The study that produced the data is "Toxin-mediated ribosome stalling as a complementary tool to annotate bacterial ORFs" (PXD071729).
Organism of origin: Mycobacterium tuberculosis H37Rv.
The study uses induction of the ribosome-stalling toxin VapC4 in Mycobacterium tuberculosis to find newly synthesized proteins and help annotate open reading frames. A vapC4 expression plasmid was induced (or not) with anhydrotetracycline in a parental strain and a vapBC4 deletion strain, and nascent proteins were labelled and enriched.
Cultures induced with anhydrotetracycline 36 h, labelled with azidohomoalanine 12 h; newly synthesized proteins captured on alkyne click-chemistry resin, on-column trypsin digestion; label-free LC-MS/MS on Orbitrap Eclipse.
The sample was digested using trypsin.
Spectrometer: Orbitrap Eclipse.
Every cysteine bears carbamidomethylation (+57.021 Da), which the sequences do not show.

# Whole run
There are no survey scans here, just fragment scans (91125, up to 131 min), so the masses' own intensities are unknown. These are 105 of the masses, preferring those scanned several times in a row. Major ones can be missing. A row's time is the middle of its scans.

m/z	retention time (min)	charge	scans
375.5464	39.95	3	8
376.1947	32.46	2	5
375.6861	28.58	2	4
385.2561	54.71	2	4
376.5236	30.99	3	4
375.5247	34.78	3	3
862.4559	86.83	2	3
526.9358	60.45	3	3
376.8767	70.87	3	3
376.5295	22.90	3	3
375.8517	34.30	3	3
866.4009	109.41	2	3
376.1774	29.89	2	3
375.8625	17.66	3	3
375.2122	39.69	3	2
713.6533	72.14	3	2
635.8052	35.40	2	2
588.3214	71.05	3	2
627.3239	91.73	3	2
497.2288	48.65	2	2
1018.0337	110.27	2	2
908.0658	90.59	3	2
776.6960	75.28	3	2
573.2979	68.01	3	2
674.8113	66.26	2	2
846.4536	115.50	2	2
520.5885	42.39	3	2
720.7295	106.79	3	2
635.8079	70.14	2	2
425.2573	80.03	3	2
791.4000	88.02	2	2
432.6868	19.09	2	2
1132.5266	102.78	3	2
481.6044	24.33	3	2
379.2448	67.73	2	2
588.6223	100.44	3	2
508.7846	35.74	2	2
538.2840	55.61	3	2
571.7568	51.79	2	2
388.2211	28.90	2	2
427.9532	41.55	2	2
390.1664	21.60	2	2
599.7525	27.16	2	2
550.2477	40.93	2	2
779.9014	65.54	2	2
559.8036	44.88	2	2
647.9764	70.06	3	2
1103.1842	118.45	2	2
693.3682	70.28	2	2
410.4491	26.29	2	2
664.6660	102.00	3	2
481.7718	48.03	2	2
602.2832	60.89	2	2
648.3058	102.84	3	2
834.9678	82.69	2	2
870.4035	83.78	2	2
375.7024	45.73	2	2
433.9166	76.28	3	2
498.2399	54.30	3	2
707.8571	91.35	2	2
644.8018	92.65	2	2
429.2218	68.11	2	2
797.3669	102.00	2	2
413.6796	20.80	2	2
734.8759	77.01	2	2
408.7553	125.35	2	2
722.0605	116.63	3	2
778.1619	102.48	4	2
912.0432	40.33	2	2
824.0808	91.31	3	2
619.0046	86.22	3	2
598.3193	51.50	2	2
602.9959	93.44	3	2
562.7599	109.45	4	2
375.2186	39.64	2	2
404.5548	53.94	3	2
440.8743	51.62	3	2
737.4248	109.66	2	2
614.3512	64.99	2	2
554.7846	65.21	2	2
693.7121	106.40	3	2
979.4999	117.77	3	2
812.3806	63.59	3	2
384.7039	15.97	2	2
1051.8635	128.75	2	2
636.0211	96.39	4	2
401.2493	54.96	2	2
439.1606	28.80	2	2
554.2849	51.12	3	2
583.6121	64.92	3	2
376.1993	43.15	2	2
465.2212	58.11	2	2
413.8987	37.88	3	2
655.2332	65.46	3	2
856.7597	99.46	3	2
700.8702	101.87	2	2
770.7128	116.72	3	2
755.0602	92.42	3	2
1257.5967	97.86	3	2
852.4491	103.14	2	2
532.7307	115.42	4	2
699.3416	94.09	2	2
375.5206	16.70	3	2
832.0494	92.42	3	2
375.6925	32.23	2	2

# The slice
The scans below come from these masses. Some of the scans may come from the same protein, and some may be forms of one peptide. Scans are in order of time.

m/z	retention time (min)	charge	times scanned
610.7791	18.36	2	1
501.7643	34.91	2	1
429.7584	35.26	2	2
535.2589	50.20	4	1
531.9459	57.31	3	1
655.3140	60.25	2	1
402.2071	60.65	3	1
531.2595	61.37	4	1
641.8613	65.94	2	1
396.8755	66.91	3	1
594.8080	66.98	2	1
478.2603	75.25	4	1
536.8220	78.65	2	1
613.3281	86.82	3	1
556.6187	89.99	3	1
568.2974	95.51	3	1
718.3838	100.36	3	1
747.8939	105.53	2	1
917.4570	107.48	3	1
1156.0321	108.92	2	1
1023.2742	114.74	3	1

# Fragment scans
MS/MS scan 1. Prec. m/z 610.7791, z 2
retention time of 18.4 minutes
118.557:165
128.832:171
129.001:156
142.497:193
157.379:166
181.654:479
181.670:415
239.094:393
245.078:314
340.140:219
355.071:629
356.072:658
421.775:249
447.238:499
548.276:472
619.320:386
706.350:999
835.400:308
What it could be:
1. AADEQSATGSAGR - good, 90%
From: Probable histone acetyltransferase Rv0428c (Rv0428c, P96274)
Peak annotations: 447.238 -> y5 | 548.276 -> y6 | 619.320 -> y7 | 706.350 -> y8

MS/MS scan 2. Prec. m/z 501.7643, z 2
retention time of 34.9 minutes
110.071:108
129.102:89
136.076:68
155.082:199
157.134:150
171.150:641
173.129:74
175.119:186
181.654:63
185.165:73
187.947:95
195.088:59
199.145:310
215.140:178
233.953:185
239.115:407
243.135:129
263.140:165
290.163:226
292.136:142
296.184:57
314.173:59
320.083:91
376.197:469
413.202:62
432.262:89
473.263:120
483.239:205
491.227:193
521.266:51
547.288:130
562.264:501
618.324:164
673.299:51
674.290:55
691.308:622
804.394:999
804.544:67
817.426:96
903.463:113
What it could be:
1. VVIEADGGSR - firm, 99%
From: Bifunctional protein Rv2228c (Rv2228c, P9WLH5)
Peak annotations: 171.150 -> a2 | 175.119 -> y1 | 199.145 -> b2 | 215.140 -> int(IE-CO) | 243.135 -> int(IE) | 314.173 -> int(IEA) | 376.197 -> y4 | 491.227 -> y5 | 562.264 -> y6 | 673.299 -> y7-H2O | 691.308 -> y7 | 804.394 -> y8 | 903.463 -> y9

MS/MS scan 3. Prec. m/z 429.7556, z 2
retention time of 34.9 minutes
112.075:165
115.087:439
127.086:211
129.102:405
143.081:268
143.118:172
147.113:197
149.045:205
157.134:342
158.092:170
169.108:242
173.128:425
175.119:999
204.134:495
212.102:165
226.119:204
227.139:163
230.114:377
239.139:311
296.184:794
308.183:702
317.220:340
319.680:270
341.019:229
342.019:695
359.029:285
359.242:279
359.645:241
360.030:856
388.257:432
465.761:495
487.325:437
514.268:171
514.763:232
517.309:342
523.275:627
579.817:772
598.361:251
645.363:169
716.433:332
What it could be:
1. AATQVALGK - firm, 99%
From: Possible conserved membrane protein (Rv0412c, P96258)
Peak annotations: 115.087 -> a2 | 129.102 -> y1-H2O | 143.081 -> b2 | 147.113 -> y1 | 204.134 -> y2 | 226.119 -> b3-H2O | 317.220 -> y3 | 388.257 -> y4 | 487.325 -> y5 | 598.361 -> y6-NH3 | 716.433 -> y7

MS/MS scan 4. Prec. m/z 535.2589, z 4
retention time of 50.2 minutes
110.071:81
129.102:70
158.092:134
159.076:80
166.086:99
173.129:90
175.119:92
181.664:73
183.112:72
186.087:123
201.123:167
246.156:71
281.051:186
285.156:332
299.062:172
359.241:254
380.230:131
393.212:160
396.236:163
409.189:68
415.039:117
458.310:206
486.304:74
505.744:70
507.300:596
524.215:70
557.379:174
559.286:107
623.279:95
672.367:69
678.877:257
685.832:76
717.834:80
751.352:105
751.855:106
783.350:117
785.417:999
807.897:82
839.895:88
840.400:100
What it could be:
1. TGTTVLMATHDHHIVDSM(ox)R - firm, 99%
From: Cell division ATP-binding protein FtsE (ftsE, O05779)
Peak annotations: 110.071 -> immonium H | 158.092 -> y1-NH3 | 159.076 -> b2 | 175.119 -> y1 | 409.189 -> y3 | 505.744 -> y8++ | 524.215 -> y4 | 559.286 -> y5-CH4SO | 623.279 -> y5 | 672.367 -> y6-CH4SO | 685.832 -> y12-CH4SO++ | 717.834 -> y12++ | 751.352 -> y13-CH4SO++ | 751.855 -> y13-CH4SO++ M+1 | 783.350 -> y13++ | 807.897 -> b15++ | 839.895 -> y14++ | 840.400 -> y14++ M+1

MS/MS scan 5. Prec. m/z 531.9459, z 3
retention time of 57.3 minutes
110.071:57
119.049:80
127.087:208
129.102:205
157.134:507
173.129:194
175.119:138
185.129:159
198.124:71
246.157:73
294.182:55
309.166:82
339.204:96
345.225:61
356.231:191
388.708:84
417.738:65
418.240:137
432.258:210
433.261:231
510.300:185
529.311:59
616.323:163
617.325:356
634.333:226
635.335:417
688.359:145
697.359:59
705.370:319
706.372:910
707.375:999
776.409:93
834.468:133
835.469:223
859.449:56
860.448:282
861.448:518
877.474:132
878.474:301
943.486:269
What it could be:
1. TVELAHPSTEPLGSR - good, 90%
From: Possible conserved membrane protein (Rv0412c, P96258)
Peak annotations: 110.071 -> immonium H | 173.129 -> a2 | 175.119 -> y1 | 432.258 -> y4 | 529.311 -> y5 | 688.359 -> y13-H2O++ | 697.359 -> y13++ | 943.486 -> y9

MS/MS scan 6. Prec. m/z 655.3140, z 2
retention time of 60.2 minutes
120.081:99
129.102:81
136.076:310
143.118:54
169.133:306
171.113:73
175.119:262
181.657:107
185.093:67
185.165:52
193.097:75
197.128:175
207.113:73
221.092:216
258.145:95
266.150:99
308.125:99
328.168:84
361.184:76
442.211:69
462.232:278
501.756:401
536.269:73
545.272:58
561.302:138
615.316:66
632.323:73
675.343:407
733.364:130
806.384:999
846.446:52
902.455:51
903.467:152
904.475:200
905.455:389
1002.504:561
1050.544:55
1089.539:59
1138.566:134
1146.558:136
What it could be:
1. YGSPVMNVTADR - firm, 99%
From: Conserved protein (Rv2315c, P71897)
Peak annotations: 136.076 -> immonium Y | 169.133 -> int(PV-CO) | 175.119 -> y1 | 185.093 -> int(SP) | 193.097 -> a2 | 197.128 -> int(PV) | 221.092 -> b2 | 308.125 -> b3 | 328.168 -> int(PVM) | 361.184 -> y3 | 442.211 -> int(PVMN) | 462.232 -> y4 | 501.756 -> y9++ | 536.269 -> y10-H2O++ | 545.272 -> y10++ | 561.302 -> y5 | 675.343 -> y6 | 806.384 -> y7 | 905.455 -> y8 | 1002.504 -> y9 | 1089.539 -> y10 | 1146.558 -> y11

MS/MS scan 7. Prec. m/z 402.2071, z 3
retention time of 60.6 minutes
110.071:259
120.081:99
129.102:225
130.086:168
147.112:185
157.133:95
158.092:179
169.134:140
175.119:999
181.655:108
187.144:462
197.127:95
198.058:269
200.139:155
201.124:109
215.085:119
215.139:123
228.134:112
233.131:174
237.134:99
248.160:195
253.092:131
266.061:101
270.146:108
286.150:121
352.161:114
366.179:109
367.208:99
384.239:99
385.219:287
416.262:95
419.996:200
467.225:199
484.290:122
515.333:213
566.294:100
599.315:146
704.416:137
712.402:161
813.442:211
What it could be:
1. M(ox)MITLDHVTK - tentative, 55%
2. MM(ox)ITLDHVTK - tentative, 45%
From: Cell division ATP-binding protein FtsE (ftsE, O05779)
Peak annotations (top candidate): 110.071 -> immonium H | 129.102 -> y1-H2O | 130.086 -> y1-NH3 | 147.112 -> y1 | 215.085 -> b2-CH4SO | 248.160 -> y2 | 352.161 -> int(DHV) | 366.179 -> int(LDH) | 467.225 -> int(TLDH) | 484.290 -> y4 | 599.315 -> y5 | 712.402 -> y6 | 813.442 -> y7

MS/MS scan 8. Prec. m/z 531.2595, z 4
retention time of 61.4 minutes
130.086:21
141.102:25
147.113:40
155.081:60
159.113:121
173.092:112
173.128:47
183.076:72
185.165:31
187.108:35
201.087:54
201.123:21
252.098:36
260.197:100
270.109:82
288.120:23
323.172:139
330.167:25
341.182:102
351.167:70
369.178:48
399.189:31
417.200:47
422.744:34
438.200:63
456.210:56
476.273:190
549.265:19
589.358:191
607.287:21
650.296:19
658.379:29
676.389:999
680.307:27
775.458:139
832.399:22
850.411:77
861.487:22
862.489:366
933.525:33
What it could be:
1. TGTTVLMATHDHHIVDSMR - tentative, 60%
From: Cell division ATP-binding protein FtsE (ftsE, O05779), if the peptide is right
Peak annotations: 607.287 -> y5
Apparently also in the isolation window: EASVSLSEIK, 2+, precursor 531.79. Ions: 147.113 -> y1 | 201.087 -> b2 | 260.197 -> y2 | 288.120 -> b3 | 476.273 -> y4 | 589.358 -> y5 | 676.389 -> y6 | 775.458 -> y7 | 862.489 -> y8 | 933.525 -> y9

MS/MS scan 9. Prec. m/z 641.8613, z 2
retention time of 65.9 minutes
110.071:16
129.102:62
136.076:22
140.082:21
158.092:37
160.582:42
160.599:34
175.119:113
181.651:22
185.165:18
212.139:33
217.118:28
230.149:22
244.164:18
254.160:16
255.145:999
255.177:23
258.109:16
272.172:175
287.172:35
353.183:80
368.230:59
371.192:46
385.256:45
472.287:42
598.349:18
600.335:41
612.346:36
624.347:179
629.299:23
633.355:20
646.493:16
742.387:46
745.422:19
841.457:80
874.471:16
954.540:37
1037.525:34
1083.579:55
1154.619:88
What it could be:
1. KAEIVLQYYR - firm, 99%
From: Ribonucleoside-diphosphate reductase subunit beta nrdF2 (nrdF2, P9WH71)
Peak annotations: 136.076 -> immonium Y | 158.092 -> y1-NH3 | 175.119 -> y1 | 629.299 -> y4 | 633.355 -> p-NH3++ | 742.387 -> y5 | 841.457 -> y6 | 954.540 -> y7 | 1083.579 -> y8 | 1154.619 -> y9

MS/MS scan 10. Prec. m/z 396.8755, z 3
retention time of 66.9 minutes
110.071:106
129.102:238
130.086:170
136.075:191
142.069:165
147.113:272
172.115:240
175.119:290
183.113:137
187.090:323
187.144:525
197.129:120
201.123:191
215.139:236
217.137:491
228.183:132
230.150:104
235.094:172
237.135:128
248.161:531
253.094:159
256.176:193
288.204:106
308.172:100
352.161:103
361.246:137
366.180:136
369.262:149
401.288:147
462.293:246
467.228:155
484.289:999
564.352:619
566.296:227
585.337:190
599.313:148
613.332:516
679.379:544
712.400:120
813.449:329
What it could be:
1. MMITLDHVTK - firm, 99%
From: Cell division ATP-binding protein FtsE (ftsE, O05779)
Peak annotations: 110.071 -> immonium H | 129.102 -> y1-H2O | 130.086 -> y1-NH3 | 147.113 -> y1 | 230.150 -> y2-H2O | 235.094 -> a2 | 248.161 -> y2 | 352.161 -> int(DHV) | 366.180 -> int(LDH) | 467.228 -> int(TLDH) | 484.289 -> y4 | 599.313 -> y5 | 712.400 -> y6 | 813.449 -> y7
Apparently also in the isolation window: RVLDELTLTK, 3+, precursor 396.57. Ions: 256.176 -> b2 | 361.246 -> y3 | 369.262 -> b3 | 462.293 -> y4 | 613.332 -> b5

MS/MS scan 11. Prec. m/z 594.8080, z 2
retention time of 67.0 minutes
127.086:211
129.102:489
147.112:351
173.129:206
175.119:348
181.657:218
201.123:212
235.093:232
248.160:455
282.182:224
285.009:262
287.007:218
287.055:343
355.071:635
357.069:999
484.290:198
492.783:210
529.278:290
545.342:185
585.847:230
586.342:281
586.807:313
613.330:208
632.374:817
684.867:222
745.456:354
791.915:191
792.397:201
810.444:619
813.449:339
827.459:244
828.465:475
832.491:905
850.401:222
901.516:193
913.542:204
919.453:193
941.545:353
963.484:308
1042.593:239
Same neutral mass as scan 10, in a different charge state and at about the same time. Recurring here: scan 10's y1, y2, y4 and y7.
What it could be:
1. MMITLDHVTK - good, 90%
From: Cell division ATP-binding protein FtsE (ftsE, O05779)
Peak annotations: 129.102 -> y1-H2O | 147.112 -> y1 | 235.093 -> a2 | 248.160 -> y2 | 484.290 -> y4 | 813.449 -> y7

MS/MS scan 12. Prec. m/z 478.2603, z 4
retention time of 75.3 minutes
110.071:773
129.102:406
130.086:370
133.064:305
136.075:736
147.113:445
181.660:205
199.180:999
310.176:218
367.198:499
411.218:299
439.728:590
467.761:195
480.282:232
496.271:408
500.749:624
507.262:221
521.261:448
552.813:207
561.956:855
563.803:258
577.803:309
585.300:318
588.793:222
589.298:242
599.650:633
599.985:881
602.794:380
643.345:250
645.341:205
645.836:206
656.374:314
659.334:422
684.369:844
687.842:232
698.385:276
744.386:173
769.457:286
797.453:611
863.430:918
What it could be:
1. LIIRDEAVHGYYIGYK - firm, 99%
From: Ribonucleoside-diphosphate reductase subunit beta nrdF2 (nrdF2, P9WH71) (or a close relative)
Peak annotations: 110.071 -> immonium H | 129.102 -> y1-H2O | 130.086 -> y1-NH3 | 136.075 -> immonium Y | 147.113 -> y1 | 199.180 -> a2 | 310.176 -> y2 | 367.198 -> y3 | 480.282 -> y4 | 500.749 -> y8++ | 552.813 -> b10++ | 561.956 -> y14+++ | 599.650 -> y15+++ | 599.985 -> y15+++ M+1 | 643.345 -> y5 | 863.430 -> y7

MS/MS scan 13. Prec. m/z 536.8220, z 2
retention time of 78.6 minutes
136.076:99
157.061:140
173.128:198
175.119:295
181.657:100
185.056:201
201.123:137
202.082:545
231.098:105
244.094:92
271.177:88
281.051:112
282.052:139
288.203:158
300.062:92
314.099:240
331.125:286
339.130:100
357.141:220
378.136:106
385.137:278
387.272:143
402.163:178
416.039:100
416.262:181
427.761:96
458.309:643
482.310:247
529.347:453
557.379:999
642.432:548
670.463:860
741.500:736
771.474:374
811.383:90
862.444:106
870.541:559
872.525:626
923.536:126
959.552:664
What it could be:
1. ISTEIIQLR - firm, 99%
From: Conserved protein (Rv2315c, P71897)
Peak annotations: 173.128 -> a2 | 175.119 -> y1 | 201.123 -> b2 | 271.177 -> y2-NH3 | 288.203 -> y2 | 416.262 -> y3 | 427.761 -> y7-H2O++ | 529.347 -> y4 | 642.432 -> y5 | 771.474 -> y6 | 872.525 -> y7 | 959.552 -> y8
Apparently also in the isolation window: SNEALVAVLR, 2+, precursor 536.31. Ions: 202.082 -> b2 | 331.125 -> b3 | 387.272 -> y3 | 402.163 -> b4 | 458.309 -> y4 | 557.379 -> y5 | 670.463 -> y6 | 741.500 -> y7 | 870.541 -> y8

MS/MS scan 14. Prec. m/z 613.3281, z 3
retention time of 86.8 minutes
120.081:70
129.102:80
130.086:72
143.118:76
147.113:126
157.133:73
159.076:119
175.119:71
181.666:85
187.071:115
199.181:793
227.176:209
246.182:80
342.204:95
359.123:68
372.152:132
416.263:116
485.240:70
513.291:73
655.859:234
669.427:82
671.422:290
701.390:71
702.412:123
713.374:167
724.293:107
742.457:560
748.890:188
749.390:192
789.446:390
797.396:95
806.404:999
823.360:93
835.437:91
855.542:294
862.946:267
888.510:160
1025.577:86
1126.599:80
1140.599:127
What it could be:
1. LLDADGIDHVSASLNAVK - firm, 99%
From: Conserved protein (Rv2315c, P71897)
Peak annotations: 129.102 -> y1-H2O | 130.086 -> y1-NH3 | 147.113 -> y1 | 159.076 -> int(SA) | 187.071 -> int(DA) | 199.181 -> a2 | 227.176 -> b2 | 246.182 -> y2 | 342.204 -> b3 | 359.123 -> int(DADG) | 513.291 -> y10++ | 655.859 -> y13++ | 702.412 -> y7 | 713.374 -> y14++ | 748.890 -> y15++ | 749.390 -> y15++ M+1 | 789.446 -> y8 | 797.396 -> y16-H2O++ | 806.404 -> y16++ | 862.946 -> y17++ | 888.510 -> y9 | 1025.577 -> y10 | 1140.599 -> y11

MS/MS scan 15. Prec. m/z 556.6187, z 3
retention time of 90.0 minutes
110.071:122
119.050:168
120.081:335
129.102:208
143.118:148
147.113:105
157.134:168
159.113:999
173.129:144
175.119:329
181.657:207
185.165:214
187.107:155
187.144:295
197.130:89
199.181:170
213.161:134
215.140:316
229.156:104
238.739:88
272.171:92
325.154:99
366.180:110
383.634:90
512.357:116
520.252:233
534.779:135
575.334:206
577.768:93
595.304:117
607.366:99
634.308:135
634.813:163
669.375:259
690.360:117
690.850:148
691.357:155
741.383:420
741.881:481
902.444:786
What it could be:
1. SVTLLDHPDDTWLR - firm, 99%
From: Probable histone acetyltransferase Rv0428c (Rv0428c, P96274)
Peak annotations: 110.071 -> immonium H | 159.113 -> a2 | 175.119 -> y1 | 187.107 -> b2 | 187.144 -> int(TL-CO) | 197.130 -> int(TL-H2O) | 215.140 -> int(TL) | 366.180 -> int(LDH) | 520.252 -> y8++ | 575.334 -> y4 | 577.768 -> y9++ | 634.308 -> y10++ | 634.813 -> y10++ M+1 | 690.360 -> y5 | 690.850 -> y11++ | 691.357 -> y11++ M+1 | 741.383 -> y12++ | 741.881 -> y12++ M+1 | 902.444 -> y7

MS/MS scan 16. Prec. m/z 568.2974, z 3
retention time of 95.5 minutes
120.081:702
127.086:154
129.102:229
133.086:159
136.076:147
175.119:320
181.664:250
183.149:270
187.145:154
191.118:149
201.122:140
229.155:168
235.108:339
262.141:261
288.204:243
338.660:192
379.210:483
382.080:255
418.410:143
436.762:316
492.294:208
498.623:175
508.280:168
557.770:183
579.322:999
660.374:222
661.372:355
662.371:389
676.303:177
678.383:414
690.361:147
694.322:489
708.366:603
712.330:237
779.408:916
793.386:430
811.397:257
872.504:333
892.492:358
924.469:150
What it could be:
1. VHDTATSVLAESLGFR - firm, 99%
From: Probable histone acetyltransferase Rv0428c (Rv0428c, P96274)
Peak annotations: 120.081 -> immonium F | 175.119 -> y1 | 201.122 -> int(SL) | 379.210 -> y3 | 492.294 -> y4 | 579.322 -> y5 | 690.361 -> y6-H2O | 694.322 -> b7-H2O | 708.366 -> y6 | 712.330 -> b7 | 779.408 -> y7 | 793.386 -> b8-H2O | 811.397 -> b8 | 892.492 -> y8 | 924.469 -> b9

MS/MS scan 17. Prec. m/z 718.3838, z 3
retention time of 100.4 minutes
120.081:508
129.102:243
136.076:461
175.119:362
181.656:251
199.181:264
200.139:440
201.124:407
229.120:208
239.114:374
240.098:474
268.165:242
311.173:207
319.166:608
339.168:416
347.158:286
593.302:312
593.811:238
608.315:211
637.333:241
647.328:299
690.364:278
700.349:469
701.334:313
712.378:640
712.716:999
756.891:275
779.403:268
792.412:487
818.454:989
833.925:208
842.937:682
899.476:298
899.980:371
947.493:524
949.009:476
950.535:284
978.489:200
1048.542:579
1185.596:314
What it could be:
1. QQVLTAVLDHTEPLSFAAGR - firm, 98%
From: Possible conserved membrane protein (Rv0412c, P96258)
Peak annotations: 120.081 -> immonium F | 175.119 -> y1 | 201.124 -> int(LS) | 229.120 -> int(LD) | 239.114 -> b2-H2O | 240.098 -> b2-NH3 | 339.168 -> b3-NH3 | 593.302 -> y11++ | 608.315 -> y6 | 712.378 -> p-H2O+++ | 712.716 -> p-NH3+++ | 756.891 -> y14++ | 792.412 -> y15++ | 818.454 -> y8 | 833.925 -> y16-H2O++ | 842.937 -> y16++ | 899.476 -> y17++ | 899.980 -> y17++ M+1 | 947.493 -> y9 | 949.009 -> y18++ | 950.535 -> b9-H2O | 1048.542 -> y10 | 1185.596 -> y11

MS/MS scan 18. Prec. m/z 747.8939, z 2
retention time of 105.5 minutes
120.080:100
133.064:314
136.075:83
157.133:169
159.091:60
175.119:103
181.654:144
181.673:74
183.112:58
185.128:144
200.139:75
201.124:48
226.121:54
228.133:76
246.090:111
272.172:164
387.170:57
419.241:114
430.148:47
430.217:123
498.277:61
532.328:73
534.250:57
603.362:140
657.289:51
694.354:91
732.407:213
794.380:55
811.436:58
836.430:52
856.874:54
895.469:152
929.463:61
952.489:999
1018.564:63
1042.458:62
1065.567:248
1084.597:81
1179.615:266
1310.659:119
What it could be:
1. ALMNLGYEALFPR - firm, 99%
From: Ribonucleoside-diphosphate reductase subunit beta nrdF2 (nrdF2, P9WH71)
Peak annotations: 120.080 -> immonium F | 136.075 -> immonium Y | 157.133 -> a2 | 175.119 -> y1 | 185.128 -> b2 | 200.139 -> int(NL-CO) | 228.133 -> int(NL) | 246.090 -> int(MN) | 272.172 -> y2 | 419.241 -> y3 | 430.217 -> b4 | 532.328 -> y4 | 603.362 -> y5 | 732.407 -> y6 | 895.469 -> y7 | 952.489 -> y8 | 1065.567 -> y9 | 1179.615 -> y10 | 1310.659 -> y11

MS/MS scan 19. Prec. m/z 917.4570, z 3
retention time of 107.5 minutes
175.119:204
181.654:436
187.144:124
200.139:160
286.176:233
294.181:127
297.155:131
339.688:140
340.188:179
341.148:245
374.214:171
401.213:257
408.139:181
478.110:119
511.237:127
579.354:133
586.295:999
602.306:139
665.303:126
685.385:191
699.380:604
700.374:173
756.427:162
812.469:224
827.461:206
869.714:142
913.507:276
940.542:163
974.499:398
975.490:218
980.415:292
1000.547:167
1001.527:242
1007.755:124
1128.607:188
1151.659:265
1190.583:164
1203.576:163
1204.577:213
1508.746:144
What it could be:
1. AGNPVGSSYLSEASGLMQSTILPDAQR selected as M+1 - good, 90%
From: Possible conserved membrane protein (Rv0412c, P96258)
Peak annotations: 175.119 -> y1 | 374.214 -> y3 | 586.295 -> y5 | 699.380 -> y6 | 812.469 -> y7 | 913.507 -> y8 | 1000.547 -> y9 | 1128.607 -> y10

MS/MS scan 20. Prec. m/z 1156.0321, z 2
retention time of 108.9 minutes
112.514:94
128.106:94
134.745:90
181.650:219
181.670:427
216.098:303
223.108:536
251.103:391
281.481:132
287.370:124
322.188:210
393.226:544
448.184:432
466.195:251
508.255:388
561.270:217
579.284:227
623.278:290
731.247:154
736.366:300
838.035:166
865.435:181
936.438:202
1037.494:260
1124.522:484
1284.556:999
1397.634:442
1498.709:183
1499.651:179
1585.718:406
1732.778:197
What it could be:
1. SYSQIFSTLCSTAEIDDAFR - firm, 99%
From: Ribonucleoside-diphosphate reductase subunit beta nrdF2 (nrdF2, P9WH71)
Peak annotations: 216.098 -> int(SQ) | 223.108 -> a2 | 251.103 -> b2 | 322.188 -> y2 | 393.226 -> y3 | 448.184 -> b4-H2O | 466.195 -> b4 | 508.255 -> y4 | 561.270 -> b5-H2O | 579.284 -> b5 | 623.278 -> y5 | 736.366 -> y6 | 936.438 -> y8 | 1037.494 -> y9 | 1124.522 -> y10 | 1284.556 -> y11 | 1397.634 -> y12 | 1585.718 -> y14 | 1732.778 -> y15

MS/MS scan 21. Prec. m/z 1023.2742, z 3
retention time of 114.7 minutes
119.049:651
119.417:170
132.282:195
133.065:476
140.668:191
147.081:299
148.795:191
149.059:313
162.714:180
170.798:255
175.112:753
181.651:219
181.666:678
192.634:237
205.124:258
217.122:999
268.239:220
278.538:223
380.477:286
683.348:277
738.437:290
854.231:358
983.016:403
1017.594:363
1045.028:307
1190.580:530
What it could be: no confident match

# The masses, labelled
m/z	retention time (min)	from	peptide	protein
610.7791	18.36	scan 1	AADEQSATGSAGR	Rv0428c
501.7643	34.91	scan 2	VVIEADGGSR	Rv2228c
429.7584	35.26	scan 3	AATQVALGK	Possible conserved membrane protein (P96258)
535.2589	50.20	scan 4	TGTTVLMATHDHHIVDSM(ox)R	ftsE
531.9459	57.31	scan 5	TVELAHPSTEPLGSR	Possible conserved membrane protein (P96258)
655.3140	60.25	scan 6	YGSPVMNVTADR	Conserved protein (P71897)
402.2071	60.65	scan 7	M(ox)MITLDHVTK (site uncertain)	ftsE
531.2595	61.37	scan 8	TGTTVLMATHDHHIVDSMR (uncertain)	ftsE, if the peptide is right
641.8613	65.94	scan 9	KAEIVLQYYR	nrdF2
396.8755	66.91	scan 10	MMITLDHVTK	ftsE
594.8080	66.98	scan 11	MMITLDHVTK	ftsE
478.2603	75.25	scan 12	LIIRDEAVHGYYIGYK	nrdF2 (or a close relative)
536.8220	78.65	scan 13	ISTEIIQLR	Conserved protein (P71897)
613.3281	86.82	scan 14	LLDADGIDHVSASLNAVK	Conserved protein (P71897)
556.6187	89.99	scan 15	SVTLLDHPDDTWLR	Rv0428c
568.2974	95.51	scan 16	VHDTATSVLAESLGFR	Rv0428c
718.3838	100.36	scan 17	QQVLTAVLDHTEPLSFAAGR	Possible conserved membrane protein (P96258)
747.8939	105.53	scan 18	ALMNLGYEALFPR	nrdF2
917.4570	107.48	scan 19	AGNPVGSSYLSEASGLMQSTILPDAQR selected as M+1	Possible conserved membrane protein (P96258)
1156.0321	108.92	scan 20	SYSQIFSTLCSTAEIDDAFR	nrdF2
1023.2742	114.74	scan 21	unknown	-

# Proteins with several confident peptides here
- Scans 1, 15 and 16: 3 peptides of Probable histone acetyltransferase Rv0428c (Rv0428c, P96274). These scans cover residues 171-184, 235-247 and 269-284 of its 302 residues.
- Scans 3, 5, 17 and 19: 4 peptides of Possible conserved membrane protein (Rv0412c, P96258). These scans cover residues 2-16, 62-81, 160-186 and 363-371 of its 439 residues.
- Scans 4, 7, 10 and 11: 2 peptides of Cell division ATP-binding protein FtsE (ftsE, O05779). These scans cover residues 1-10 and 188-206 of its 230 residues. Scan 8 may belong here too.
- Scans 6, 13 and 14: 3 peptides of Conserved protein (Rv2315c, P71897). These scans cover residues 42-50, 150-167 and 302-313 of its 505 residues.
- Scans 9, 12, 18 and 20: 4 peptides of Ribonucleoside-diphosphate reductase subunit beta nrdF2 (nrdF2, P9WH71). These scans cover residues 109-128, 139-148, 192-207 and 266-278 of its 324 residues. 1 of the peptides could also come from a close relative.